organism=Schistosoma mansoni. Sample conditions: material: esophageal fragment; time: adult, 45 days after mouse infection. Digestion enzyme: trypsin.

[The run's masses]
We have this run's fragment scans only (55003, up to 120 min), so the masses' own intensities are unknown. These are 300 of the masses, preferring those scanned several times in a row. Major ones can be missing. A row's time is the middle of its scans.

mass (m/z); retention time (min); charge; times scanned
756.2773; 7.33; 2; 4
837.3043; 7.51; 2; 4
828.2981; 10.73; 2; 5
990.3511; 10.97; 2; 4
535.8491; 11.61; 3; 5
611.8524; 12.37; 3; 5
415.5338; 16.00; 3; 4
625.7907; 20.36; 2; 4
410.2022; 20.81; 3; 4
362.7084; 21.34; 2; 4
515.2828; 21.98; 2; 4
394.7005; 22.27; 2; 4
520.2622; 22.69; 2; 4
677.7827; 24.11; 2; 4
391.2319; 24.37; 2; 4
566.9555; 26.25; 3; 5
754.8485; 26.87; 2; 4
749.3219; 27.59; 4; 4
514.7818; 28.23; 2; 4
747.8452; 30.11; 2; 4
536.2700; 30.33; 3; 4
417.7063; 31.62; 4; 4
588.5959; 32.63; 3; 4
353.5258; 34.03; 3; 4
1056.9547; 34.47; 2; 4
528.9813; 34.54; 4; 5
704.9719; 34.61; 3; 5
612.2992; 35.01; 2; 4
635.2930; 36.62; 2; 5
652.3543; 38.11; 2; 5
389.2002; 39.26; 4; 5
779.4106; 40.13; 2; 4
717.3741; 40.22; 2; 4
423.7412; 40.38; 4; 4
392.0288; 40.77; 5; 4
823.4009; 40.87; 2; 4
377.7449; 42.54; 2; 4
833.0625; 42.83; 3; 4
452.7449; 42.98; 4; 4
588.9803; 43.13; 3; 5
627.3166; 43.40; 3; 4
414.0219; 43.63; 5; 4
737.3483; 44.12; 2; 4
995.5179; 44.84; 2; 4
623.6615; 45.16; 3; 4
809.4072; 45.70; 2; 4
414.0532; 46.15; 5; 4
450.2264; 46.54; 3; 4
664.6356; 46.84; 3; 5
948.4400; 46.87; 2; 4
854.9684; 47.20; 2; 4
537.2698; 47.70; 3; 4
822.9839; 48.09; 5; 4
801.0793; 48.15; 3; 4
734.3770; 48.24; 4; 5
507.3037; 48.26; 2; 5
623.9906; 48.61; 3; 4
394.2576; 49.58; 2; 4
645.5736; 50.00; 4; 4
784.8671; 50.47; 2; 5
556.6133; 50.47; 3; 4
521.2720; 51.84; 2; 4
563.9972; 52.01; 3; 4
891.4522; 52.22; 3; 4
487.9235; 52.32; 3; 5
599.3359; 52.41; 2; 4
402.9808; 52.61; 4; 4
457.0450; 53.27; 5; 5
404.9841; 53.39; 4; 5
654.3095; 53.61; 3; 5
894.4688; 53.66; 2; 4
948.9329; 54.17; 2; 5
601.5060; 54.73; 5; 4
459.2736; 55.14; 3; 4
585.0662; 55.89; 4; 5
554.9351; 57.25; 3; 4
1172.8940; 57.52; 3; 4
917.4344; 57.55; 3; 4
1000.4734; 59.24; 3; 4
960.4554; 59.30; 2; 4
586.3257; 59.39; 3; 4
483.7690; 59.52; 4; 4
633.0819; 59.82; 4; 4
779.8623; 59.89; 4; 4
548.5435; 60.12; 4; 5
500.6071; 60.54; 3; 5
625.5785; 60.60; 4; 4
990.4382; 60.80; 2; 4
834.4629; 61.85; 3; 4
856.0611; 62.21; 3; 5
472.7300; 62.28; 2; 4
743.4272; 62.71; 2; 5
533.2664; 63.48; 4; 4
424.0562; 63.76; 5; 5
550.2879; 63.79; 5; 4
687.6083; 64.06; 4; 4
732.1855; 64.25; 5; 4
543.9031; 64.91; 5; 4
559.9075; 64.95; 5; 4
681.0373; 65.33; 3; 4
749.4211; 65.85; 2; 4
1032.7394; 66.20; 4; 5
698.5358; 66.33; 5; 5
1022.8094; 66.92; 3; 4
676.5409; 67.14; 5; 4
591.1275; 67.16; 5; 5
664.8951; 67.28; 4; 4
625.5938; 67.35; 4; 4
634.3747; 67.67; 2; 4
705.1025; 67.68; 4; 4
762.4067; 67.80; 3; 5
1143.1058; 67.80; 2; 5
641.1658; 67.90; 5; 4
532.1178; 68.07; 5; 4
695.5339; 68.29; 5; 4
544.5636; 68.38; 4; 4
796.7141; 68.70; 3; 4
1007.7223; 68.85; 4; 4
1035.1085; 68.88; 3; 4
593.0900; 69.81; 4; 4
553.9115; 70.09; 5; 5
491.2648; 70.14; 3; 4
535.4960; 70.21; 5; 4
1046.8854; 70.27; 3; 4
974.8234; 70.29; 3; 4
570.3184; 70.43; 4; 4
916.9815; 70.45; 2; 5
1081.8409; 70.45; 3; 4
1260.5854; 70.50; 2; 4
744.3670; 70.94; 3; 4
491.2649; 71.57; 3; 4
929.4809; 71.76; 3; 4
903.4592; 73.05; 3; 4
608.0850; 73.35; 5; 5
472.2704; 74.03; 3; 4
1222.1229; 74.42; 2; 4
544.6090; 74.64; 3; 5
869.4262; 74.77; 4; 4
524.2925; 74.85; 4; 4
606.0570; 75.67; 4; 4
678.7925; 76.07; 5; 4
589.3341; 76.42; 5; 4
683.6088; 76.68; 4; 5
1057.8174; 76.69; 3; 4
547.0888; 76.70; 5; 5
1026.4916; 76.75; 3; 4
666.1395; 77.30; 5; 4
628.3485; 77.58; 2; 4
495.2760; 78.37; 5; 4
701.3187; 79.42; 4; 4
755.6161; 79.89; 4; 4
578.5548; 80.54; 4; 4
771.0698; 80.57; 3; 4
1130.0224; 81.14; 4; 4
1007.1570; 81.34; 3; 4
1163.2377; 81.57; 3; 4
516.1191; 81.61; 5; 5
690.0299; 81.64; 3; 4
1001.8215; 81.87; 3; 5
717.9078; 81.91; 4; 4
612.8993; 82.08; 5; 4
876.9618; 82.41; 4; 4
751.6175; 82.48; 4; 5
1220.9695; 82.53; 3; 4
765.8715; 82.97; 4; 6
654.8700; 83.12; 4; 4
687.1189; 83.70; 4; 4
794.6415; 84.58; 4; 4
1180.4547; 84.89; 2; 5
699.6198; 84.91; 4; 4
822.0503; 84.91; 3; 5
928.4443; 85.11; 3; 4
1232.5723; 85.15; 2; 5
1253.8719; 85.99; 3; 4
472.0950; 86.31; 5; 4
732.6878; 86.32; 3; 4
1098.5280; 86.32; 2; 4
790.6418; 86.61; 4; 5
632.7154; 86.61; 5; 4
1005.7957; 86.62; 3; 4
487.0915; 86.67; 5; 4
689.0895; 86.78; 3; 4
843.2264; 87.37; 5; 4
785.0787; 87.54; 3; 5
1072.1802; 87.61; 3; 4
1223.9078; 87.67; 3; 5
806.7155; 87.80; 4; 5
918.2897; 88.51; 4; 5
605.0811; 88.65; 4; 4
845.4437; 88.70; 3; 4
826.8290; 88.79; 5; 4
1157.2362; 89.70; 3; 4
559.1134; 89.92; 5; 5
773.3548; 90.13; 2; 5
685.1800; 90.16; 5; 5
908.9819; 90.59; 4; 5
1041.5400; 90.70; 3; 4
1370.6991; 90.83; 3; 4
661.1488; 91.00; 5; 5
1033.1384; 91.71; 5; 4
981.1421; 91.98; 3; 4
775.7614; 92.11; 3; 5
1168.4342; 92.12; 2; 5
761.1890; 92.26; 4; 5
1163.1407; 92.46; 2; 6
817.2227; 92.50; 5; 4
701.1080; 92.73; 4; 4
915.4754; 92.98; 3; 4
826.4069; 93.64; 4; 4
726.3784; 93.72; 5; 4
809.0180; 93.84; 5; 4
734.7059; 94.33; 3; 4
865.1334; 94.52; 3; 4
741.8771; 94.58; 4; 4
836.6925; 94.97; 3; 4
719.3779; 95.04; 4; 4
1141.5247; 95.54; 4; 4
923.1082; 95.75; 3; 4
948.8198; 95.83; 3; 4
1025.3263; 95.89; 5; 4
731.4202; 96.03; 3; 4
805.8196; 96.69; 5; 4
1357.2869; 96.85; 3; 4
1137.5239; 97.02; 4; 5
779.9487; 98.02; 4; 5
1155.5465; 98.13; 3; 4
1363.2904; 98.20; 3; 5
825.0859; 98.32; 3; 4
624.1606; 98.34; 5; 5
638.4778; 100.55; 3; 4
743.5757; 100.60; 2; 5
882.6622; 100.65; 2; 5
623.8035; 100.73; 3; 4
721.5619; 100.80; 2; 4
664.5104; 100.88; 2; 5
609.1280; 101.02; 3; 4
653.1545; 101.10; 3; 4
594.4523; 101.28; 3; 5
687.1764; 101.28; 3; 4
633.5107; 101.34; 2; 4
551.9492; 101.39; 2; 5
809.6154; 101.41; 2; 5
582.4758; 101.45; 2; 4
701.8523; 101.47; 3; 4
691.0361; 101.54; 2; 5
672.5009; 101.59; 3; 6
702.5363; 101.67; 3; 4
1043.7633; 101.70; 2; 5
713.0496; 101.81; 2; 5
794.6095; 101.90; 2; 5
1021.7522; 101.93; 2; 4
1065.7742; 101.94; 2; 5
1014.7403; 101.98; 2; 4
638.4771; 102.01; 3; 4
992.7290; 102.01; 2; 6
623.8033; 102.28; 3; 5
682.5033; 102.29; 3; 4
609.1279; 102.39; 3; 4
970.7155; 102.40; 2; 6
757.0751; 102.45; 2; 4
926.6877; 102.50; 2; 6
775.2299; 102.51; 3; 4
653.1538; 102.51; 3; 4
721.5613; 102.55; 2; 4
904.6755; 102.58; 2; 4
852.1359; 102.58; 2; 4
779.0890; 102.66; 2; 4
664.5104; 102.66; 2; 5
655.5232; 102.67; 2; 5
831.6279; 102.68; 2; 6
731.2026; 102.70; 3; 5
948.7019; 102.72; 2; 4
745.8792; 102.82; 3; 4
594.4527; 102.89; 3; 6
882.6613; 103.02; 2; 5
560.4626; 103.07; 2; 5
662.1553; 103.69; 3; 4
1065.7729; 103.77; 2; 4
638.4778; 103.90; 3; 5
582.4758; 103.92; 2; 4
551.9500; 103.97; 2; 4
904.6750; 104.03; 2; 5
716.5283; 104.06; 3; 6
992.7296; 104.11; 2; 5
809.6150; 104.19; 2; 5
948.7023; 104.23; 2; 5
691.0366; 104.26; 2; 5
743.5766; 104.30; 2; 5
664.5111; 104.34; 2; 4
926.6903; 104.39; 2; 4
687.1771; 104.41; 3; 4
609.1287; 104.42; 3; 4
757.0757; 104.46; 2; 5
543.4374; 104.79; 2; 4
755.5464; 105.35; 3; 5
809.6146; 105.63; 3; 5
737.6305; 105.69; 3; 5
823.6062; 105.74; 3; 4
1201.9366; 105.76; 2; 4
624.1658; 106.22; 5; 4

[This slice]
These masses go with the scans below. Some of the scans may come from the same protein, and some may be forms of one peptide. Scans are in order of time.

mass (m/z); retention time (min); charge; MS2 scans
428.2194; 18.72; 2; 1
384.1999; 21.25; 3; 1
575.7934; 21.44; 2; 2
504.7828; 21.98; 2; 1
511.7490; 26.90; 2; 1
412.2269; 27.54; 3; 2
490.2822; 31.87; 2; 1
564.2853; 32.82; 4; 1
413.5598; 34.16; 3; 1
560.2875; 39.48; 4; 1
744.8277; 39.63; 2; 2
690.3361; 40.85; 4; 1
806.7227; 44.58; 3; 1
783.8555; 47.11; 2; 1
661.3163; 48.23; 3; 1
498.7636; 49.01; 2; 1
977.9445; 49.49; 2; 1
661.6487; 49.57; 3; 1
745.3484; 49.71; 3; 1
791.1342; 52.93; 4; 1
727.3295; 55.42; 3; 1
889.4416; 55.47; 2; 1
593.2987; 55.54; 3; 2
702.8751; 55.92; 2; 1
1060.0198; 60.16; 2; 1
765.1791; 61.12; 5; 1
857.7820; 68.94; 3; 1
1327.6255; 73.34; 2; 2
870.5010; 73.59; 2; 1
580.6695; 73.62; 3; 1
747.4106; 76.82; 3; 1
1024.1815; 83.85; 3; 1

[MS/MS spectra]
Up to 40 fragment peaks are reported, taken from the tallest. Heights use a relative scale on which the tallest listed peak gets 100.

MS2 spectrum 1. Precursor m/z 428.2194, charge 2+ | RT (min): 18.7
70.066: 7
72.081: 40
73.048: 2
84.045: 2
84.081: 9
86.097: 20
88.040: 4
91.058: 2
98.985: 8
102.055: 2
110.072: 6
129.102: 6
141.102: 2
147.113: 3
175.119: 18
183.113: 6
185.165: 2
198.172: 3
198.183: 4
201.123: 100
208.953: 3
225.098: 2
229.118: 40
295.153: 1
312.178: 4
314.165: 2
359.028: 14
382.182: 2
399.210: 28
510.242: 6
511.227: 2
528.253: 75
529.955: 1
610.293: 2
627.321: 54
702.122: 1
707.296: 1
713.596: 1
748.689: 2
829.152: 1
Peptide: DLVESHR (0.99)
From: non-specific serine/threonine protein kinase (A0A5K4ELN3)
Ion assignments: 201.123 = a2, 528.253 = y4, 627.321 = y5, 72.081 = immonium V, 229.118 = b2, 399.210 = y3, 86.097 = immonium L/I, 175.119 = y1, 510.242 = y4-H2O, 110.072 = immonium H, 88.040 = a1, 312.178 = y2, 382.182 = y3-NH3, 511.227 = y4-NH3, 102.055 = immonium E, 610.293 = y5-NH3, 225.098 = internal-SH, 84.045 = immonium E-H2O, 314.165 = y5^2, 295.153 = y2-NH3

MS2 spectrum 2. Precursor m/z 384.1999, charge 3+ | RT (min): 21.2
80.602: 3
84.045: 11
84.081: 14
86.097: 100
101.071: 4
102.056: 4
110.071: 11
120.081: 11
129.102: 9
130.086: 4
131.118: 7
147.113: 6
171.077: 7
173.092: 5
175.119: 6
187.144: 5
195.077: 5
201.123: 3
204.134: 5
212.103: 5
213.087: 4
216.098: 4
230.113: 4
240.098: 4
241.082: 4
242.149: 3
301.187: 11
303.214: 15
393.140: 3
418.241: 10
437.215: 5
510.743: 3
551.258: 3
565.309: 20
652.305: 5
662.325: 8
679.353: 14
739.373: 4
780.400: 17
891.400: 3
Peptide: IQETNFDRK (0.99)
From: non-specific serine/threonine protein kinase (A0A5K4ELN3)
Ion assignments: 86.097 = immonium L/I, 565.309 = y4, 780.400 = y6, 303.214 = y2, 84.081 = immonium K-NH3, 679.353 = y5, 120.081 = immonium F, 84.045 = immonium E-H2O, 418.241 = y3, 129.102 = y1-H2O, 662.325 = y5-NH3, 147.113 = y1, 101.071 = immonium Q, 216.098 = internal-TN, 130.086 = y1-NH3, 102.056 = immonium E, 242.149 = b2, 510.743 = y8-NH3^2

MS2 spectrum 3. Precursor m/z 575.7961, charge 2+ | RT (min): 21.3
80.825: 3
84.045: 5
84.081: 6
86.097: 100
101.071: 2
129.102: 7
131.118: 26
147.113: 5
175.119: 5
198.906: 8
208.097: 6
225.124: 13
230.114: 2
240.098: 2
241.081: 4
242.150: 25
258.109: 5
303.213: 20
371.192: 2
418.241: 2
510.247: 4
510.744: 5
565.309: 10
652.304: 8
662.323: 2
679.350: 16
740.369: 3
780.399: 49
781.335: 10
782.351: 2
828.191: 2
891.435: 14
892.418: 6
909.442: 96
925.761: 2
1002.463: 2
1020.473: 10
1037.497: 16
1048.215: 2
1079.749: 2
Same neutral mass as scan 2, at another charge and at about the same time. The peaks in common include that scan's b2, y1, y2, y3, y4, y5 and y6.
Peptide: IQETNFDRK (0.99)
From: non-specific serine/threonine protein kinase (A0A5K4ELN3)
Ion assignments: 86.097 = immonium L/I, 909.442 = y7, 780.399 = y6, 242.150 = b2, 303.213 = y2, 679.350 = y5, 1037.497 = y8, 891.435 = y7-H2O, 225.124 = b2-NH3, 565.309 = y4, 1020.473 = y8-NH3, 129.102 = y1-H2O, 84.081 = immonium K-NH3, 892.418 = y7-NH3, 258.109 = internal-QE, 510.744 = y8-NH3^2, 147.113 = y1, 84.045 = immonium E-H2O, 510.247 = y8-H2O^2, 418.241 = y3, 371.192 = b3, 240.098 = internal-QE-H2O, 101.071 = immonium Q, 662.323 = y5-NH3, 230.114 = internal-QE-CO

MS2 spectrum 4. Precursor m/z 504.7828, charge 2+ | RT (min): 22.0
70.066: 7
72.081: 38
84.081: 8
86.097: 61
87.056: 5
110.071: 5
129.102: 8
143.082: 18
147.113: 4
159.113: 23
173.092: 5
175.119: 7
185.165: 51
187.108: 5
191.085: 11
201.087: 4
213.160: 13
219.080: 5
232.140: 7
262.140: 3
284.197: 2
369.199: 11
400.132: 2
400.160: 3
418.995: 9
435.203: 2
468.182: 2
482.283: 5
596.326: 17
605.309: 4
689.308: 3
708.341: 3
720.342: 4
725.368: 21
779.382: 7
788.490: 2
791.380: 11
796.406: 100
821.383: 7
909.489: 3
Peptide: VIAENLHGR (0.99)
From: non-specific serine/threonine protein kinase (A0A5K4ELN3)
Ion assignments: 796.406 = y7, 86.097 = immonium L/I, 185.165 = a2, 72.081 = immonium V, 725.368 = y6, 596.326 = y5, 213.160 = b2, 369.199 = y3, 232.140 = y2, 779.382 = y7-NH3, 175.119 = y1, 87.056 = immonium N, 110.071 = immonium H, 173.092 = internal-AE-CO, 482.283 = y4, 201.087 = internal-AE, 909.489 = y8, 708.341 = y6-NH3, 284.197 = b3

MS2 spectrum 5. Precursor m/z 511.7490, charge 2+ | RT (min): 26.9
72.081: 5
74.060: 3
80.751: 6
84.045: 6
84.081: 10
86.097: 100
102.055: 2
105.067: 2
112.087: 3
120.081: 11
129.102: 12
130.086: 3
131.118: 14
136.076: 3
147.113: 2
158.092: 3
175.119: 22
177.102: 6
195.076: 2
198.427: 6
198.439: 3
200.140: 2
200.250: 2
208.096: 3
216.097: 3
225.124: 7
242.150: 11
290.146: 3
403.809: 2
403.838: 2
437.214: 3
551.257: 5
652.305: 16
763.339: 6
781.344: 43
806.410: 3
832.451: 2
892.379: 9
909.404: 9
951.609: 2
Relative to scan 3, the neutral mass is about 128.09 Da lighter. Recurring here: scan 3's b2. Shifted by that mass: that scan's y2 to 175.119 (y1 here), y3 to 290.146 (y2 here), y4 to 437.214 (y3 here), y5 to 551.257 (y4 here), y6 to 652.305 (y5 here).
Peptide: IQETNFDR (0.99)
From: non-specific serine/threonine protein kinase (A0A5K4ELN3)
Ion assignments: 86.097 = immonium L/I, 781.344 = y6, 175.119 = y1, 652.305 = y5, 242.150 = b2, 120.081 = immonium F, 892.379 = y7-NH3, 909.404 = y7, 225.124 = b2-NH3, 84.045 = immonium E-H2O, 763.339 = y6-H2O, 551.257 = y4, 112.087 = immonium R-NH3, 437.214 = y3, 158.092 = y1-NH3, 216.097 = internal-TN, 290.146 = y2, 74.060 = immonium T, 102.055 = immonium E

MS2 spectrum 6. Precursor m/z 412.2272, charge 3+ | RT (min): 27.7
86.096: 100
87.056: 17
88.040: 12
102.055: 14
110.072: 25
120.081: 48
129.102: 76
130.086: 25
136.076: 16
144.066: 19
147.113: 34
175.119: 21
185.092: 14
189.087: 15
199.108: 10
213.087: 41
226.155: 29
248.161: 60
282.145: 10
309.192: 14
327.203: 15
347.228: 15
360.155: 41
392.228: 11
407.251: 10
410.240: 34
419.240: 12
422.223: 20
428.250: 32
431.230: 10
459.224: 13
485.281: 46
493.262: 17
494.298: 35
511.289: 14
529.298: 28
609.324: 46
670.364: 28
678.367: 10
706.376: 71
Peptide: KPTTTPDFVTK (0.99)
From: non-specific serine/threonine protein kinase (A0A5K4ELN3)
Ion assignments: 129.102 = y1-H2O, 706.376 = y6, 248.161 = y2, 120.081 = immonium F, 609.324 = y5, 213.087 = internal-PD, 360.155 = internal-PDF, 494.298 = y4, 410.240 = b4-H2O, 147.113 = y1, 428.250 = b4, 226.155 = b2, 529.298 = b5, 130.086 = y1-NH3, 327.203 = b3, 347.228 = y3, 309.192 = b3-H2O, 511.289 = b5-H2O, 185.092 = internal-PD-CO, 459.224 = internal-PDFV, 88.040 = immonium D, 199.108 = internal-PT

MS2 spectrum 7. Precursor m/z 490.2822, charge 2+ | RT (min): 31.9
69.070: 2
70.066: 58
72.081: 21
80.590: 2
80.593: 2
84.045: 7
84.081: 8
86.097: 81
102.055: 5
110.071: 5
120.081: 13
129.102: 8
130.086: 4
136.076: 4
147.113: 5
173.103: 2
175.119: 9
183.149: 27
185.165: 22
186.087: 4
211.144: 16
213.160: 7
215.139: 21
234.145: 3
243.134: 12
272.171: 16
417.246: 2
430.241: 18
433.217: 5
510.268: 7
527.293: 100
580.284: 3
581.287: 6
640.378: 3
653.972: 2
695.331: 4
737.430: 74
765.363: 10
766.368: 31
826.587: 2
Peptide: IEPLPPASR (0.90)
From: non-specific serine/threonine protein kinase (A0A5K4ELN3)
Ion assignments: 527.293 = y5, 86.097 = immonium L/I, 737.430 = y7, 70.066 = immonium P, 183.149 = internal-PL-CO, 215.139 = a2, 430.241 = y4, 211.144 = internal-PL, 243.134 = b2, 175.119 = y1, 510.268 = y5-NH3, 84.045 = immonium E-H2O, 102.055 = immonium E, 640.378 = y6

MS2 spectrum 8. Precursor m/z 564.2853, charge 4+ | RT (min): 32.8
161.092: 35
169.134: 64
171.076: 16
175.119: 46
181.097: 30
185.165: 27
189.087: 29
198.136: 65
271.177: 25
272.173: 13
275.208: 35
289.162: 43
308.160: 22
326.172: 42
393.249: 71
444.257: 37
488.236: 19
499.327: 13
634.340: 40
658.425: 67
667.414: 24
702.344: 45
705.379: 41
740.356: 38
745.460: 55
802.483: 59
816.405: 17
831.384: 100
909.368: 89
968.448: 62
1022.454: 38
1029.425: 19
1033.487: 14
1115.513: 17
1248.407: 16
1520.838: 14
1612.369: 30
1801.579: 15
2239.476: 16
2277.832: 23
Peptide: KKIEPAPVEM[+15.9949]FHEEETAPR (0.99)
From: non-specific serine/threonine protein kinase (A0A5K4ELN3)
Ion assignments: 831.384 = y7, 968.448 = y8, 175.119 = y1, 702.344 = y6, 326.172 = internal-PVE, 444.257 = y4, 667.414 = b6, 308.160 = internal-PVE-H2O, 1115.513 = y9, 499.327 = b4, 272.173 = y2

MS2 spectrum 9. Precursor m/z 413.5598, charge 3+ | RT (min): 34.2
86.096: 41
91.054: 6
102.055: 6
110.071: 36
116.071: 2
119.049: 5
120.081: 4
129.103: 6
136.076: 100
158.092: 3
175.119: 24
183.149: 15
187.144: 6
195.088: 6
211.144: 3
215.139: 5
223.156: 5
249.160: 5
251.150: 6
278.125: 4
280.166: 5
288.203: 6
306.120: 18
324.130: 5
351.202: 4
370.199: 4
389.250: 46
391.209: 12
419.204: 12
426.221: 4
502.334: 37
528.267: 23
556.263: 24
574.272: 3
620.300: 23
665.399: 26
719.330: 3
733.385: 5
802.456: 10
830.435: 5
Peptide: EGHIHYLTIR (0.99)
From: non-specific serine/threonine protein kinase (A0A5K4ELN3)
Ion assignments: 136.076 = immonium Y, 389.250 = y3, 86.096 = immonium L/I, 502.334 = y4, 110.071 = immonium H, 665.399 = y5, 175.119 = y1, 556.263 = b5-H2O, 306.120 = b3-H2O, 419.204 = b4-H2O, 802.456 = y6, 187.144 = internal-LT-CO, 195.088 = internal-GH, 288.203 = y2, 102.055 = a1, 251.150 = internal-HI, 223.156 = internal-HI-CO, 324.130 = b3, 215.139 = internal-LT, 574.272 = b5, 158.092 = y1-NH3, 719.330 = b6-H2O
Apparently also in the isolation window: APLSVTSYPIGHNHR (4+), giving 426.221 = y3, 620.300 = y5, 733.385 = y6, 830.435 = y7

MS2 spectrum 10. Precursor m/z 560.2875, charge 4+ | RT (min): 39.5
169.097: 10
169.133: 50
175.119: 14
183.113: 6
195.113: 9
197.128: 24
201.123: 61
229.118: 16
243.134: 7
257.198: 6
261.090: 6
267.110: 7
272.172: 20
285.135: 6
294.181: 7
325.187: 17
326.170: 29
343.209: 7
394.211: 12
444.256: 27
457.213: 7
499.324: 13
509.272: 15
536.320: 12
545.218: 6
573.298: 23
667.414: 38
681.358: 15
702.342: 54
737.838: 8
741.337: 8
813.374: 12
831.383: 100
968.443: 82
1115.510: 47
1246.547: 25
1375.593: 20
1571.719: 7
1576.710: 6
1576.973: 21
Against scan 8, this peptide measures about 15.99 Da lighter. The peaks in common include scan 8's b6, y1, y2, y4, y6, y7, y8 and y9.
Peptide: KKIEPAPVEMFHEEETAPR (0.99)
From: non-specific serine/threonine protein kinase (A0A5K4ELN3)
Ion assignments: 831.383 = y7, 968.443 = y8, 201.123 = internal-VE-CO, 702.342 = y6, 169.133 = internal-PV-CO, 1115.510 = y9, 667.414 = b6, 326.170 = internal-PVE, 444.256 = y4, 1246.547 = y10, 197.128 = internal-PV, 573.298 = y5, 272.172 = y2, 1375.593 = y11, 229.118 = internal-VE, 175.119 = y1, 499.324 = b4, 813.374 = y7-H2O, 169.097 = internal-PA, 737.838 = y12^2, 741.337 = internal-PVEMFH, 1571.719 = y13, 457.213 = internal-PVEM, 343.209 = y3, 243.134 = internal-IE, 267.110 = internal-HE, 261.090 = internal-EM, 545.218 = internal-EMFH, 285.135 = internal-FH, 257.198 = b2

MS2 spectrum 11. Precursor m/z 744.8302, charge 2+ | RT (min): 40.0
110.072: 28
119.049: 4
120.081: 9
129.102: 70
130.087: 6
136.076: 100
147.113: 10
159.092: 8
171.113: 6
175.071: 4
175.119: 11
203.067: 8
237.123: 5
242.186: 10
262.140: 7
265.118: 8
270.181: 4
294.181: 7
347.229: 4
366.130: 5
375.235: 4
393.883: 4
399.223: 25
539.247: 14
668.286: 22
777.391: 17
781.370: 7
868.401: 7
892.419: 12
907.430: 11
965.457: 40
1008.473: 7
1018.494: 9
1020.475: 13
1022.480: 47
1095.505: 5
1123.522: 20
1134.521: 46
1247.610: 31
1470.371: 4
Peptide: SDYTGPSIENYDK (0.99)
From: non-specific serine/threonine protein kinase (A0A5K4ELN3)
Ion assignments: 136.076 = immonium Y, 129.102 = y1-H2O, 1022.480 = y9, 965.457 = y8, 668.286 = y5, 1123.522 = y10, 539.247 = y4, 147.113 = y1, 203.067 = b2, 265.118 = internal-YT, 868.401 = y7, 781.370 = y6, 262.140 = y2, 130.087 = y1-NH3, 237.123 = internal-YT-CO, 366.130 = b3, 175.071 = a2

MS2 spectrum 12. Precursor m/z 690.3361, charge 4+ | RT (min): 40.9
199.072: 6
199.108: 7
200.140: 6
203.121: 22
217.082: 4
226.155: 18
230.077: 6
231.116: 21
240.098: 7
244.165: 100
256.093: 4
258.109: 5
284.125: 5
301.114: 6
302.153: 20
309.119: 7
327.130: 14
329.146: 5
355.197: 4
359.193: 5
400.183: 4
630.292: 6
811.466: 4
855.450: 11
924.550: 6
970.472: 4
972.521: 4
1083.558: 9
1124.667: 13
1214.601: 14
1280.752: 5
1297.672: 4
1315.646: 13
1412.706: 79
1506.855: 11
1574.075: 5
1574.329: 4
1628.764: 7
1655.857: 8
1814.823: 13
Peptide: VMAVNDAGESEPTMIDRPVC[+57.0215]VKDPK (0.90)
From: non-specific serine/threonine protein kinase (A0A5K4ELN3)
Ion assignments: 244.165 = y2, 203.121 = a2, 231.116 = b2, 302.153 = b3, 226.155 = y2-H2O, 1655.857 = y14, 240.098 = internal-AGE-H2O, 630.292 = b6, 301.114 = internal-NDA, 329.146 = internal-VND, 258.109 = internal-AGE, 359.193 = y3, 400.183 = internal-AVND

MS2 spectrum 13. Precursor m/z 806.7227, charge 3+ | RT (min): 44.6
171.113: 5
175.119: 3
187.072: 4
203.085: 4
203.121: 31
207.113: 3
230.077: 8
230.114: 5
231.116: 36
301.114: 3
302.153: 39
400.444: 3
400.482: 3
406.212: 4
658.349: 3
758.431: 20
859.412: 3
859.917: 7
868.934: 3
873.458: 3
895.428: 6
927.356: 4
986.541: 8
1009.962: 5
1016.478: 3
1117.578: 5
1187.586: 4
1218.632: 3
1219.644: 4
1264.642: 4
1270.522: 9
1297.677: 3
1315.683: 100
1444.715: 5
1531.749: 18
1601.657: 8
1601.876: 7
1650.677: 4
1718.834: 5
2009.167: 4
Compared with scan 12, the neutral mass is about 340.17 Da lighter. Shared peaks include scan 12's b2 and b3. Moved by the same mass: that scan's y14 to 1315.683 (y11 here).
Peptide: VMAVNDAGESEPTMIDRPVC[+57.0215]VK (0.99)
From: non-specific serine/threonine protein kinase (A0A5K4ELN3)
Ion assignments: 1315.683 = y11, 302.153 = b3, 231.116 = b2, 203.121 = a2, 758.431 = y6, 1531.749 = y13, 986.541 = y8, 230.077 = internal-ND, 171.113 = internal-AV, 1444.715 = y12, 1117.578 = y9, 203.085 = internal-MA, 187.072 = internal-DA, 1219.644 = y10 M+1, 406.212 = y3, 1218.632 = y10, 658.349 = y11^2, 301.114 = internal-NDA, 859.412 = y15^2, 1297.677 = y11-H2O, 873.458 = y7

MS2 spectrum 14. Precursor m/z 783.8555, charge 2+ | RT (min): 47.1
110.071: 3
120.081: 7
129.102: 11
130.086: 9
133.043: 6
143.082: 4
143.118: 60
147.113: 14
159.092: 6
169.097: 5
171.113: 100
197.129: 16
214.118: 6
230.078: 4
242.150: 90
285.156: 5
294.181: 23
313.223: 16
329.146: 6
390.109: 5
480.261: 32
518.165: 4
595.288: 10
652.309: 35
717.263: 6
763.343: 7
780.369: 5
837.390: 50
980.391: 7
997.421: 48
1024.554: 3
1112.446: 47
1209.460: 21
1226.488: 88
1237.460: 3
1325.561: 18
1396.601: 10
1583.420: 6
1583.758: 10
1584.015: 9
Peptide: VAAVNDC[+57.0215]GQGDWFK (0.99)
From: non-specific serine/threonine protein kinase (A0A5K4ELN3)
Ion assignments: 171.113 = b2, 242.150 = b3, 1226.488 = y10, 143.118 = a2, 837.390 = y7, 997.421 = y8, 1112.446 = y9, 652.309 = y5, 480.261 = y3, 294.181 = y2, 1209.460 = y10-NH3, 1325.561 = y11, 147.113 = y1, 129.102 = y1-H2O, 1396.601 = y12, 595.288 = y4, 130.086 = y1-NH3, 980.391 = y8-NH3, 763.343 = y6-NH3, 120.081 = immonium F, 214.118 = internal-VN, 159.092 = immonium W, 133.043 = immonium C(cam), 329.146 = internal-VND, 390.109 = internal-NDC[+57.0215], 285.156 = internal-AVN, 780.369 = y6, 230.078 = internal-ND, 143.082 = internal-AA

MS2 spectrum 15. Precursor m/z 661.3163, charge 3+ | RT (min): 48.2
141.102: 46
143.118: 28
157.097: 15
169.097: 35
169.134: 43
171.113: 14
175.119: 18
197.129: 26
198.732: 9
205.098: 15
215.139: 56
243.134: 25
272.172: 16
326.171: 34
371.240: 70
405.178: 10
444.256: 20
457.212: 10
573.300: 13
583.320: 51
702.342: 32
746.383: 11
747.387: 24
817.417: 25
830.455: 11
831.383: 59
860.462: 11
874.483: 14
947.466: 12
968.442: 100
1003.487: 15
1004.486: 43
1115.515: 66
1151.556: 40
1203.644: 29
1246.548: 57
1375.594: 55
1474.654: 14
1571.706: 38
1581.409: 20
Compared with scan 10, the neutral mass is about 256.19 Da lighter. The peaks in common include scan 10's y5, y6, y7, y8, y9, y10, y11 and y13. Shifted by that mass: scan 10's b4 to 243.134 (b2 here).
Peptide: IEPAPVEMFHEEETAPR (0.99)
From: non-specific serine/threonine protein kinase (A0A5K4ELN3)
Ion assignments: 968.442 = y8, 1115.515 = y9, 831.383 = y7, 1246.548 = y10, 215.139 = a2, 1375.594 = y11, 141.102 = internal-PA-CO, 169.134 = internal-PV-CO, 1151.556 = b10, 1571.706 = y13, 169.097 = internal-PA, 326.171 = internal-PVE, 702.342 = y6, 197.129 = internal-PV, 243.134 = b2, 444.256 = y4, 175.119 = y1, 272.172 = y2, 1474.654 = y12, 573.300 = y5, 457.212 = internal-PVEM

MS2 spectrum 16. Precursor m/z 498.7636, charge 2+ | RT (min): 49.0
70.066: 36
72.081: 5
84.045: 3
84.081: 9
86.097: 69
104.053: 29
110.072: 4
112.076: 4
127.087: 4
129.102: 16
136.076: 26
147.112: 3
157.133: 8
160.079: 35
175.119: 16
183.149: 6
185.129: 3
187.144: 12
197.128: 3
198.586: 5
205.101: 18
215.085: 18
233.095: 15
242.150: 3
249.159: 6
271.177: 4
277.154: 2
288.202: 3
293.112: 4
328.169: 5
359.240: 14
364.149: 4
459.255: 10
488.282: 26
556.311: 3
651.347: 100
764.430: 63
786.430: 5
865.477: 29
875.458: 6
Peptide: MTIYEALR (0.99)
From: non-specific serine/threonine protein kinase (A0A5K4ELN3)
Ion assignments: 651.347 = y5, 86.097 = immonium L/I, 764.430 = y6, 104.053 = immonium M, 865.477 = y7, 136.076 = immonium Y, 488.282 = y4, 215.085 = b2-H2O, 205.101 = a2, 175.119 = y1, 233.095 = b2, 359.240 = y3, 157.133 = internal-AL-CO, 249.159 = internal-IY-CO, 328.169 = b3-H2O, 364.149 = internal-YEA, 293.112 = internal-YE, 271.177 = y2-NH3, 185.129 = internal-AL, 288.202 = y2, 84.045 = immonium E-H2O, 277.154 = internal-IY

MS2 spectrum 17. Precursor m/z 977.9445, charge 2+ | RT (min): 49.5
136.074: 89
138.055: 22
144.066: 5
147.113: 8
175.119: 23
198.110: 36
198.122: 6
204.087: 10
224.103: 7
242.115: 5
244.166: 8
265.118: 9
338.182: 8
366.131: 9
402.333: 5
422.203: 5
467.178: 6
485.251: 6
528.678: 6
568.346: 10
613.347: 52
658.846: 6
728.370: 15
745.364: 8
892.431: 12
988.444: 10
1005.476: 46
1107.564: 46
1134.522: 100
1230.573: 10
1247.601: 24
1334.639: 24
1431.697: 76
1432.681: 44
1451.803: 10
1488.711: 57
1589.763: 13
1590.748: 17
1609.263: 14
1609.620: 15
Relative to scan 11, this peptide measures about 466.23 Da heavier. Recurring here: that scan's b3. Shifted by that mass: scan 11's y1 to 613.347 (y4 here), y2 to 728.370 (y5 here), y4 to 1005.476 (y7 here), y5 to 1134.522 (y8 here), y6 to 1247.601 (y9 here).
Peptide: SDYTGPSIENYDKFYR (0.99)
From: non-specific serine/threonine protein kinase (A0A5K4ELN3)
Ion assignments: 1134.522 = y8, 136.074 = immonium Y, 1431.697 = y11, 1488.711 = y12, 613.347 = y4, 1005.476 = y7, 1334.639 = y10, 1247.601 = y9, 175.119 = y1, 728.370 = y5, 1589.763 = y13, 1230.573 = y9-NH3, 988.444 = y7-NH3, 265.118 = internal-YT, 366.131 = b3, 338.182 = y2, 224.103 = internal-GPS-H2O, 467.178 = b4, 485.251 = y3, 242.115 = internal-GPS

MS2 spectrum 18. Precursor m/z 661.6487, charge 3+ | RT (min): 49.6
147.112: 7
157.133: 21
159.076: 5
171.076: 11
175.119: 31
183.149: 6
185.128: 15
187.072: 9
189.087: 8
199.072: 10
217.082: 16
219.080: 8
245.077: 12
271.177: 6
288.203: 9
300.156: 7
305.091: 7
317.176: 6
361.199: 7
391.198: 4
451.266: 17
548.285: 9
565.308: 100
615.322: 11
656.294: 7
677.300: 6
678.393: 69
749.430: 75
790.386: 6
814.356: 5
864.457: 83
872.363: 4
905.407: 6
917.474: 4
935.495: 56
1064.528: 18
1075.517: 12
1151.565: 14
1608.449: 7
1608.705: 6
Peptide: LADENSTTSEADAINYIR (0.99)
From: non-specific serine/threonine protein kinase (A0A5K4ELN3)
Ion assignments: 565.308 = y4, 864.457 = y7, 749.430 = y6, 678.393 = y5, 935.495 = y8, 175.119 = y1, 157.133 = a2, 1064.528 = y9, 451.266 = y3, 217.082 = internal-SE, 185.128 = b2, 1151.565 = y10, 245.077 = internal-DE, 171.076 = internal-ST-H2O, 199.072 = internal-SE-H2O, 187.072 = internal-AD, 288.203 = y2, 548.285 = y4-NH3, 189.087 = internal-ST, 300.156 = b3, 271.177 = y2-NH3, 159.076 = internal-AD-CO, 814.356 = b8-H2O, 391.198 = internal-INY

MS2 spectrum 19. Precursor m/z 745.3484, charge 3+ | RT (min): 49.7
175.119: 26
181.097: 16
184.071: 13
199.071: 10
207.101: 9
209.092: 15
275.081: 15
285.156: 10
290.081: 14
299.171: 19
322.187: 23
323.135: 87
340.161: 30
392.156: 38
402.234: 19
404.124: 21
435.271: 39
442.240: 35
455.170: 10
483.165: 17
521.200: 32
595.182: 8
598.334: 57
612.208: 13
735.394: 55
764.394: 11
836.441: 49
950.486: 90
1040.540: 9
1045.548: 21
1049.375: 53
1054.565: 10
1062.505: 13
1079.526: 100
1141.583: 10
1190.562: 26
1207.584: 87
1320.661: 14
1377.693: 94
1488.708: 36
Peptide: EPNC[+57.0215]EVQGLQENTHYLFR (0.99)
From: non-specific serine/threonine protein kinase (A0A5K4ELN3)
Ion assignments: 1079.526 = y8, 1377.693 = y11, 950.486 = y7, 323.135 = b3-H2O, 1207.584 = y9, 598.334 = y4, 735.394 = y5, 836.441 = y6, 435.271 = y3, 1190.562 = y9-NH3, 175.119 = y1, 322.187 = y2, 404.124 = internal-NC[+57.0215]E, 299.171 = internal-QGL, 483.165 = b4-H2O, 209.092 = b2-H2O, 275.081 = internal-NC[+57.0215], 1320.661 = y10, 290.081 = internal-C[+57.0215]E, 1062.505 = y8-NH3, 612.208 = b5-H2O, 285.156 = internal-VQG

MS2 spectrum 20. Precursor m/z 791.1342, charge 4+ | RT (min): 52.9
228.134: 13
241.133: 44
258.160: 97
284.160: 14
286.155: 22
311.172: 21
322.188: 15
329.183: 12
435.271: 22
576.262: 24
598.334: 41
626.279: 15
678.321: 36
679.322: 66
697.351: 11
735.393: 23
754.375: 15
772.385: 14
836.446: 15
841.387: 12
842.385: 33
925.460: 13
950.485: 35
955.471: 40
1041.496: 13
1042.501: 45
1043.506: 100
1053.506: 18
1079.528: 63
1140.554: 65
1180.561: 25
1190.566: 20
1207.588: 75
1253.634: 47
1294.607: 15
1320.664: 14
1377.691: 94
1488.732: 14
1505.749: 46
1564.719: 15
Relative to scan 19, this peptide measures about 927.48 Da heavier. The peaks in common include that scan's y4, y5, y6, y7, y8, y9, y10 and y11.
Peptide: WVPVSSGSKEPNC[+57.0215]EVQGLQENTHYLFR (0.90)
From: non-specific serine/threonine protein kinase (A0A5K4ELN3)
Ion assignments: 258.160 = a2, 1377.691 = y11, 1207.588 = y9, 1079.528 = y8, 1505.749 = y12, 598.334 = y4, 950.485 = y7, 735.393 = y5, 435.271 = y3, 286.155 = b2, 1190.566 = y9-NH3, 836.446 = y6, 322.188 = y2, 284.160 = internal-PVS, 1320.664 = y10, 1488.732 = y12-NH3, 228.134 = internal-VQ

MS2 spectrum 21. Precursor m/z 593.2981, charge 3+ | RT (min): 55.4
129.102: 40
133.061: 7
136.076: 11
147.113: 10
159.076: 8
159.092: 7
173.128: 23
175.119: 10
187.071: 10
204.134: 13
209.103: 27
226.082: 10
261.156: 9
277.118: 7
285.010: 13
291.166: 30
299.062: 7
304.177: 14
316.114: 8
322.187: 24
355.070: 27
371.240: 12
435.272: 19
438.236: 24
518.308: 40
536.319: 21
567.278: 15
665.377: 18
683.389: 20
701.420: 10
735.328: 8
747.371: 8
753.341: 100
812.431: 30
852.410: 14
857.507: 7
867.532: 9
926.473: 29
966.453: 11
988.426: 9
Peptide: HAIITFENVGEEFSGK (0.99)
From: non-specific serine/threonine protein kinase (A0A5K4ELN3)
Ion assignments: 753.341 = y7, 518.308 = b5-H2O, 129.102 = y1-H2O, 812.431 = b7, 291.166 = y3, 926.473 = b8, 209.103 = b2, 322.187 = b3, 438.236 = y4, 536.319 = b5, 683.389 = b6, 435.272 = b4, 665.377 = b6-H2O, 567.278 = y5, 852.410 = y8, 304.177 = b3-H2O, 204.134 = y2, 966.453 = y9, 187.071 = internal-GE, 147.113 = y1, 159.076 = internal-GE-CO, 316.114 = internal-GEE, 735.328 = y7-H2O, 277.118 = internal-FE

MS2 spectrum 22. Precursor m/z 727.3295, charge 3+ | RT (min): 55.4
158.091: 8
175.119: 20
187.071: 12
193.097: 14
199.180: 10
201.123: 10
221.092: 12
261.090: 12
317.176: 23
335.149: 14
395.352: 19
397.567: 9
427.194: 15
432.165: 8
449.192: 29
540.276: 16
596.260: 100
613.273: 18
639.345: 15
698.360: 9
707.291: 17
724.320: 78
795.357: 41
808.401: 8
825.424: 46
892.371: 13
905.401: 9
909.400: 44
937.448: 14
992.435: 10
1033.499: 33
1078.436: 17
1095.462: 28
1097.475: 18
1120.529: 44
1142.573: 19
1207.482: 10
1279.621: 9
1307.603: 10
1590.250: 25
Peptide: WPSNQLVMEGENAQFNC[+57.0215]R (0.99)
From: non-specific serine/threonine protein kinase (A0A5K4ELN3)
Ion assignments: 596.260 = y4, 724.320 = y5, 825.424 = b7, 909.400 = y7, 795.357 = y6, 449.192 = y3, 1095.462 = y9, 175.119 = y1, 613.273 = b5, 707.291 = y5-NH3, 1078.436 = y9-NH3, 540.276 = internal-PSNQL, 639.345 = internal-PSNQLV, 427.194 = internal-PSNQ, 335.149 = y2, 892.371 = y7-NH3, 187.071 = internal-EG, 261.090 = internal-ME, 1207.482 = y10-NH3, 905.401 = y15^2, 432.165 = y3-NH3, 158.091 = y1-NH3, 808.401 = b7-NH3

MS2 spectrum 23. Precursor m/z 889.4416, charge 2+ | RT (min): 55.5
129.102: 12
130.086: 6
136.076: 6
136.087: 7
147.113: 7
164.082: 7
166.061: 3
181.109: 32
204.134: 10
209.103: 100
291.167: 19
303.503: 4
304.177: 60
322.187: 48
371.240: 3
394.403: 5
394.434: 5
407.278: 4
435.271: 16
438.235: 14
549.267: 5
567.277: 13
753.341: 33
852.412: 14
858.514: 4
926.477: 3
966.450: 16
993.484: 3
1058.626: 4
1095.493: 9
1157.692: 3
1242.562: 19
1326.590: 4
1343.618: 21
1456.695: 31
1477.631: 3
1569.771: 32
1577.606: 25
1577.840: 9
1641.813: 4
Same neutral mass as scan 21, in a different charge state and at about the same time. Recurring here: that scan's y1, y2, y3, y4, y5, y7, y8 and y9.
Peptide: HAIITFENVGEEFSGK (0.99)
From: non-specific serine/threonine protein kinase (A0A5K4ELN3)
Ion assignments: 209.103 = b2, 304.177 = b3-H2O, 322.187 = b3, 753.341 = y7, 1569.771 = y14, 181.109 = a2, 1456.695 = y13, 1343.618 = y12, 291.167 = y3, 1242.562 = y11, 966.450 = y9, 435.271 = b4, 438.235 = y4, 852.412 = y8, 567.277 = y5, 129.102 = y1-H2O, 204.134 = y2, 1095.493 = y10, 147.113 = y1, 130.086 = y1-NH3, 549.267 = y5-H2O, 407.278 = a4, 1326.590 = y12-NH3, 926.477 = b8

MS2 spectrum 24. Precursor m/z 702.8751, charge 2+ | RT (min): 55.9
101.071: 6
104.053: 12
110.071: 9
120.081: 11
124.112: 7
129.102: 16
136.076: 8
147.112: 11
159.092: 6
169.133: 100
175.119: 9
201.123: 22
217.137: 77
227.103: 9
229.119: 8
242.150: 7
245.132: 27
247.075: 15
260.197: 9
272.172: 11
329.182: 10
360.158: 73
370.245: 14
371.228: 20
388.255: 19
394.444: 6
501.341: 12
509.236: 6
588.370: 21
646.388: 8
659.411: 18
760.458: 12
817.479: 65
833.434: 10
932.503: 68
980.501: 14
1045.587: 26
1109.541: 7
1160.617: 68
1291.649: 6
Peptide: LMDLDGTASIQLK (0.99)
From: non-specific serine/threonine protein kinase (A0A5K4ELN3)
Ion assignments: 217.137 = a2, 360.158 = b3, 1160.617 = y11, 932.503 = y9, 817.479 = y8, 245.132 = b2, 1045.587 = y10, 201.123 = internal-SI, 588.370 = y5, 371.228 = y3-NH3, 388.255 = y3, 659.411 = y6, 129.102 = y1-H2O, 247.075 = internal-MD, 370.245 = y3-H2O, 760.458 = y7, 104.053 = immonium M, 501.341 = y4, 147.112 = y1, 329.182 = internal-SIQ, 260.197 = y2, 229.119 = internal-DL, 242.150 = internal-IQ, 101.071 = immonium Q, 1291.649 = y12

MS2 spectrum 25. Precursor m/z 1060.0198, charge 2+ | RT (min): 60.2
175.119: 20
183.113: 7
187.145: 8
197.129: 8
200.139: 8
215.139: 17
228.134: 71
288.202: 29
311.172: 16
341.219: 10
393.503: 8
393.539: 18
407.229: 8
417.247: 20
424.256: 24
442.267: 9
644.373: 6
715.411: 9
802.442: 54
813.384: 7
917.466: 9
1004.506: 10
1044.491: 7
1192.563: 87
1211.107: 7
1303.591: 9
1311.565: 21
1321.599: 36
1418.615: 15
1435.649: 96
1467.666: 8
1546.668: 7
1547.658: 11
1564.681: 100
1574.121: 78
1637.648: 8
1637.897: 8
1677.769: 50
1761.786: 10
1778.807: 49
Peptide: LNITLENEMGSDSANIELR (0.99)
From: non-specific serine/threonine protein kinase (A0A5K4ELN3)
Ion assignments: 1564.681 = y14, 1435.649 = y13, 1192.563 = y11, 228.134 = b2, 802.442 = y7, 1677.769 = y15, 1778.807 = y16, 1321.599 = y12, 288.202 = y2, 424.256 = b4-H2O, 417.247 = y3, 175.119 = y1, 215.139 = internal-IT, 1418.615 = y13-NH3, 1547.658 = y14-NH3, 1004.506 = y9, 1761.786 = y16-NH3, 341.219 = b3, 917.466 = y8, 1303.591 = y12-H2O, 442.267 = b4, 715.411 = y6, 197.129 = internal-IT-H2O, 200.139 = a2, 187.145 = internal-IT-CO, 1546.668 = y14-H2O, 1044.491 = y10-NH3, 644.373 = y5

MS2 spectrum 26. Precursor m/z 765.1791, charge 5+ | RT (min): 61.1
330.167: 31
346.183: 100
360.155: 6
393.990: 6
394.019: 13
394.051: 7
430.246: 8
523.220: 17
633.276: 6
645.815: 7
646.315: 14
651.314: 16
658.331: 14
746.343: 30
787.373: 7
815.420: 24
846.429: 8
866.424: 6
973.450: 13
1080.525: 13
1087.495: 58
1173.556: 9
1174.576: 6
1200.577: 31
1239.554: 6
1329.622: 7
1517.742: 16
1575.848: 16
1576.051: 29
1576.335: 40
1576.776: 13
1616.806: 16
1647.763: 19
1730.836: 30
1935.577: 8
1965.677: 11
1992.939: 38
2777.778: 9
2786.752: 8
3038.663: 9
Peptide: YPFDKPGKPGDLTANEVGGDFVNLTWTRPSTDGGGR (0.90)
From: non-specific serine/threonine protein kinase (A0A5K4ELN3)
Ion assignments: 346.183 = y4, 1992.939 = y19, 1730.836 = b16, 746.343 = y8, 523.220 = b4, 1517.742 = y14, 651.314 = b5, 1616.806 = y15, 658.331 = b12^2, 787.373 = b7-H2O, 645.815 = y12^2, 360.155 = internal-PFD
Apparently also in the isolation window: SIEINWENNPWK (2+), giving 330.167 = b3, 430.246 = y3, 973.450 = y7, 1087.495 = y8, 1200.577 = y9, 1329.622 = y10

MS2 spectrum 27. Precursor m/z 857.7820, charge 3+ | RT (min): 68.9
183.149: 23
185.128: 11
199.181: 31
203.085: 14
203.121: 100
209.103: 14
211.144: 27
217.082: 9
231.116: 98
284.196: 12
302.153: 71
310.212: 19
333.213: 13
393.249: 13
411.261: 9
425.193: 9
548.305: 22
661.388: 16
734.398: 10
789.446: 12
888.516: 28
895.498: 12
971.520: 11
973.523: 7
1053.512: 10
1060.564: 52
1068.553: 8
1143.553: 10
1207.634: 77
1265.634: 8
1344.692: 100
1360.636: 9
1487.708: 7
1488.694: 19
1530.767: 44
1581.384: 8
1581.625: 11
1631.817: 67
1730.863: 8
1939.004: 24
Peptide: VMALSEPIVTWHFGDVQLSQSVK (0.99)
From: non-specific serine/threonine protein kinase (A0A5K4ELN3)
Ion assignments: 1344.692 = y12, 203.121 = a2, 231.116 = b2, 1207.634 = y11, 302.153 = b3, 1631.817 = y14, 1060.564 = y10, 1530.767 = y13, 888.516 = y8, 211.144 = internal-PI, 183.149 = internal-PI-CO, 548.305 = y5, 310.212 = internal-PIV, 661.388 = y6, 203.085 = internal-MA, 333.213 = y3, 789.446 = y7, 185.128 = internal-AL, 734.398 = internal-PIVTWH, 217.082 = internal-SE, 425.193 = internal-TWH, 411.261 = internal-PIVT

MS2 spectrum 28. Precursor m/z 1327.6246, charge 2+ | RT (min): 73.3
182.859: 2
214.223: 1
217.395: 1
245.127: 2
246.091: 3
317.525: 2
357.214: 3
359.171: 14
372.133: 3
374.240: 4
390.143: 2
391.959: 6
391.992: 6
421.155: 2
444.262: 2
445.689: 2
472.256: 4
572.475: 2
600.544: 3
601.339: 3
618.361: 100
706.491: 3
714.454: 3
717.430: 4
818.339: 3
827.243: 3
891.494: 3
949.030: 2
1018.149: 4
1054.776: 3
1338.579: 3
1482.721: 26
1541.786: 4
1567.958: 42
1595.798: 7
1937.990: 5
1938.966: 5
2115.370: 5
Peptide: NMSGYYTLEIGNESGFSSVPFNLK (0.90)
From: non-specific serine/threonine protein kinase (A0A5K4ELN3)
Ion assignments: 618.361 = y5, 1482.721 = y14, 359.171 = internal-PFN, 1595.798 = y15, 1938.966 = y18, 472.256 = internal-PFNL, 717.430 = y6, 374.240 = y3, 601.339 = y5-NH3, 246.091 = b2, 357.214 = y3-NH3, 891.494 = y8, 372.133 = b4-H2O, 245.127 = internal-PF, 390.143 = b4

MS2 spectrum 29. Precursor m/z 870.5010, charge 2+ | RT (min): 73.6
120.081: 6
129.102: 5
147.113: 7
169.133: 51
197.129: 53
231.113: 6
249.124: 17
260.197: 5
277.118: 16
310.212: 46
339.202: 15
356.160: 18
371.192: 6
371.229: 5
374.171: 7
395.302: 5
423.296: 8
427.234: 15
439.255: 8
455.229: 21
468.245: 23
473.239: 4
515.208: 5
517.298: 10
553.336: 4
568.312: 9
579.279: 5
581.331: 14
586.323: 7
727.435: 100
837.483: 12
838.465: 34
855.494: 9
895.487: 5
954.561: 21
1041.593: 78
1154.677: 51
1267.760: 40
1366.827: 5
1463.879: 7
Peptide: EFPVLLSVQPLQEIK (0.99)
From: non-specific serine/threonine protein kinase (A0A5K4ELN3)
Ion assignments: 727.435 = y6, 1041.593 = y9, 197.129 = internal-PV, 1154.677 = y10, 169.133 = internal-PV-CO, 310.212 = internal-PVL, 1267.760 = y11, 838.465 = y7-NH3, 468.245 = internal-PLQE, 954.561 = y8, 455.229 = b4-H2O, 356.160 = b3-H2O, 249.124 = a2, 277.118 = b2, 339.202 = internal-QPL, 581.331 = internal-PLQEI, 837.483 = y7-H2O, 517.298 = y4, 855.494 = y7, 568.312 = b5-H2O, 423.296 = internal-PVLL, 1463.879 = y13, 374.171 = b3, 586.323 = b5, 147.113 = y1, 371.192 = internal-LQE, 120.081 = immonium F, 371.229 = y3-H2O, 129.102 = y1-H2O, 1366.827 = y12, 260.197 = y2, 473.239 = b4

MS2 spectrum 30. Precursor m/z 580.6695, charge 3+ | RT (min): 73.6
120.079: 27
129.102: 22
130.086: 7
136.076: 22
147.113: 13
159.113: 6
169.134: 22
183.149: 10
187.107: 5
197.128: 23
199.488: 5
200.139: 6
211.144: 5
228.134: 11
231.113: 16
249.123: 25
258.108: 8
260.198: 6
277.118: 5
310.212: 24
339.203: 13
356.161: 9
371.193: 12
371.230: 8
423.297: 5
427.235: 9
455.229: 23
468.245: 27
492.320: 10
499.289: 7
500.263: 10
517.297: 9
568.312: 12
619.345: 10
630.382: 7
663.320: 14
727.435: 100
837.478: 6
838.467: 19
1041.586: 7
Same neutral mass as scan 29, in a different charge state and at about the same time. The peaks in common include that scan's b2, y1, y2, y4, y6 and y9.
Peptide: EFPVLLSVQPLQEIK (0.99)
From: non-specific serine/threonine protein kinase (A0A5K4ELN3)
Ion assignments: 727.435 = y6, 468.245 = internal-PLQE, 120.079 = immonium F, 249.123 = a2, 310.212 = internal-PVL, 455.229 = b4-H2O, 197.128 = internal-PV, 129.102 = y1-H2O, 169.134 = internal-PV-CO, 838.467 = y7-NH3, 147.113 = y1, 339.203 = internal-QPL, 371.193 = internal-LQE, 568.312 = b5-H2O, 228.134 = internal-VQ, 183.149 = internal-PL-CO, 517.297 = y4, 356.161 = b3-H2O, 258.108 = internal-QE, 371.230 = y3-H2O, 130.086 = y1-NH3, 630.382 = y5, 1041.586 = y9, 499.289 = y4-H2O, 260.198 = y2, 159.113 = internal-SV-CO, 200.139 = internal-VQ-CO, 837.478 = y7-H2O, 423.297 = internal-PVLL, 187.107 = internal-SV, 277.118 = b2, 211.144 = internal-PL

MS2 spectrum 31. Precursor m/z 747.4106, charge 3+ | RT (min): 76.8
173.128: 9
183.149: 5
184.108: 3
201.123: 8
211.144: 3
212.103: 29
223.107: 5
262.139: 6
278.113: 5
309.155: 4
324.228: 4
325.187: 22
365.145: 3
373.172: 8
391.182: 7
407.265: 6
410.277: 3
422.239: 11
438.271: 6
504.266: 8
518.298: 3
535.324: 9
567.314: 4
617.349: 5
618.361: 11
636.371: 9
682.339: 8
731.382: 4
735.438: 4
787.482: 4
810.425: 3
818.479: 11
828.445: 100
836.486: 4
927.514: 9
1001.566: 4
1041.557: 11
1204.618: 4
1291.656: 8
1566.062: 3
Peptide: VTPNPILTLSYNVPNLIEDK (0.99)
From: non-specific serine/threonine protein kinase (A0A5K4ELN3)
Ion assignments: 828.445 = y7, 212.103 = internal-PN, 325.187 = internal-NPI, 422.239 = internal-PNPI, 1041.557 = y9, 818.479 = b8-H2O, 173.128 = a2, 927.514 = y8, 636.371 = internal-PNPILT, 535.324 = internal-PNPIL, 1291.656 = y11, 201.123 = b2, 682.339 = internal-PNLIED, 504.266 = y4, 373.172 = y3-H2O, 391.182 = y3, 262.139 = y2, 438.271 = internal-NPIL, 183.149 = internal-PI-CO, 617.349 = y5, 278.113 = internal-YN, 836.486 = b8, 567.314 = internal-PNLIE, 1204.618 = y10, 324.228 = internal-PIL, 309.155 = internal-PNP, 735.438 = b7, 211.144 = internal-PI, 184.108 = internal-PN-CO, 365.145 = internal-SYN

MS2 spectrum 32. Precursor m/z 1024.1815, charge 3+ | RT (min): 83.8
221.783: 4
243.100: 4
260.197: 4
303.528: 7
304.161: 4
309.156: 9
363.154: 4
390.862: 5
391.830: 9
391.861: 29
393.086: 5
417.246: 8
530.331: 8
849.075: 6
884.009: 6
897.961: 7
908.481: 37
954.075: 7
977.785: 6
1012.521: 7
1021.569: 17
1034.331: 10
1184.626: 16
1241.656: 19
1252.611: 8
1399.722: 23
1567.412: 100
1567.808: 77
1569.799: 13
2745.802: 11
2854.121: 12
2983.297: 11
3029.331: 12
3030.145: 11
Peptide: VEGVADGSALLSWSMPAGTGYISQYIIER (0.90)
From: non-specific serine/threonine protein kinase (A0A5K4ELN3)
Ion assignments: 1567.808 = y14, 908.481 = y7, 1399.722 = y12, 1241.656 = y10, 1021.569 = y8, 1184.626 = y9, 530.331 = y4, 417.246 = y3, 1012.521 = b11, 304.161 = y2

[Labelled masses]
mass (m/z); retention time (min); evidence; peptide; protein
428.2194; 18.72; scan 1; DLVESHR; non-specific serine/threonine protein kinase (A0A5K4ELN3)
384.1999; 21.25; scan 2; IQETNFDRK; non-specific serine/threonine protein kinase (A0A5K4ELN3)
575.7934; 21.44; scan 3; IQETNFDRK; non-specific serine/threonine protein kinase (A0A5K4ELN3)
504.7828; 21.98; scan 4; VIAENLHGR; non-specific serine/threonine protein kinase (A0A5K4ELN3)
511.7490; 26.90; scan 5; IQETNFDR; non-specific serine/threonine protein kinase (A0A5K4ELN3)
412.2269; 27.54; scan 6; KPTTTPDFVTK; non-specific serine/threonine protein kinase (A0A5K4ELN3)
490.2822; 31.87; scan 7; IEPLPPASR; non-specific serine/threonine protein kinase (A0A5K4ELN3)
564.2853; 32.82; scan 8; KKIEPAPVEM[+15.9949]FHEEETAPR; non-specific serine/threonine protein kinase (A0A5K4ELN3)
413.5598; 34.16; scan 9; EGHIHYLTIR; non-specific serine/threonine protein kinase (A0A5K4ELN3)
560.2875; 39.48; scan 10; KKIEPAPVEMFHEEETAPR; non-specific serine/threonine protein kinase (A0A5K4ELN3)
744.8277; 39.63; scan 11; SDYTGPSIENYDK; non-specific serine/threonine protein kinase (A0A5K4ELN3)
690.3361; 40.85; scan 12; VMAVNDAGESEPTMIDRPVC[+57.0215]VKDPK; non-specific serine/threonine protein kinase (A0A5K4ELN3)
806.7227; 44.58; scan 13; VMAVNDAGESEPTMIDRPVC[+57.0215]VK; non-specific serine/threonine protein kinase (A0A5K4ELN3)
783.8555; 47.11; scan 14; VAAVNDC[+57.0215]GQGDWFK; non-specific serine/threonine protein kinase (A0A5K4ELN3)
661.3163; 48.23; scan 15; IEPAPVEMFHEEETAPR; non-specific serine/threonine protein kinase (A0A5K4ELN3)
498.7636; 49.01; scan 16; MTIYEALR; non-specific serine/threonine protein kinase (A0A5K4ELN3)
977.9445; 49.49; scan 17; SDYTGPSIENYDKFYR; non-specific serine/threonine protein kinase (A0A5K4ELN3)
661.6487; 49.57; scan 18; LADENSTTSEADAINYIR; non-specific serine/threonine protein kinase (A0A5K4ELN3)
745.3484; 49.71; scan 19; EPNC[+57.0215]EVQGLQENTHYLFR; non-specific serine/threonine protein kinase (A0A5K4ELN3)
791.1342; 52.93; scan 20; WVPVSSGSKEPNC[+57.0215]EVQGLQENTHYLFR; non-specific serine/threonine protein kinase (A0A5K4ELN3)
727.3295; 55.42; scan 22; WPSNQLVMEGENAQFNC[+57.0215]R; non-specific serine/threonine protein kinase (A0A5K4ELN3)
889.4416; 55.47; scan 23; HAIITFENVGEEFSGK; non-specific serine/threonine protein kinase (A0A5K4ELN3)
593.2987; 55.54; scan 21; HAIITFENVGEEFSGK; non-specific serine/threonine protein kinase (A0A5K4ELN3)
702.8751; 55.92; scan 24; LMDLDGTASIQLK; non-specific serine/threonine protein kinase (A0A5K4ELN3)
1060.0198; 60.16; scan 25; LNITLENEMGSDSANIELR; non-specific serine/threonine protein kinase (A0A5K4ELN3)
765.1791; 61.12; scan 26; YPFDKPGKPGDLTANEVGGDFVNLTWTRPSTDGGGR; non-specific serine/threonine protein kinase (A0A5K4ELN3)
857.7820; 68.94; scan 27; VMALSEPIVTWHFGDVQLSQSVK; non-specific serine/threonine protein kinase (A0A5K4ELN3)
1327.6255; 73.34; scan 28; NMSGYYTLEIGNESGFSSVPFNLK; non-specific serine/threonine protein kinase (A0A5K4ELN3)
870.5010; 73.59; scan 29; EFPVLLSVQPLQEIK; non-specific serine/threonine protein kinase (A0A5K4ELN3)
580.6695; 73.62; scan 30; EFPVLLSVQPLQEIK; non-specific serine/threonine protein kinase (A0A5K4ELN3)
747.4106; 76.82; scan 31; VTPNPILTLSYNVPNLIEDK; non-specific serine/threonine protein kinase (A0A5K4ELN3)
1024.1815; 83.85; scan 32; VEGVADGSALLSWSMPAGTGYISQYIIER; non-specific serine/threonine protein kinase (A0A5K4ELN3)

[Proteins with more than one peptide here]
- Scans 1, 2, 3, 4, 5, 6, 7, 8, 9, 10, 11, 12, 13, 14, 15, 16, 17, 18, 19, 20, 21, 22, 23, 24, 25, 26, 27, 28, 29, 30, 31 and 32: 28 peptides of non-specific serine/threonine protein kinase (A0A5K4ELN3). These scans cover residues 4692-4702, 4840-4852, 4857-4880, 4932-4972, 4981-5016, 5035-5054, 5060-5084, 5128-5134, 5140-5149, 5239-5273, 5286-5314, 5348-5356, 5386-5401, 5510-5527, 5668-5675, 5736-5744, 5753-5793 and 5830-5872 of its 6393 residues.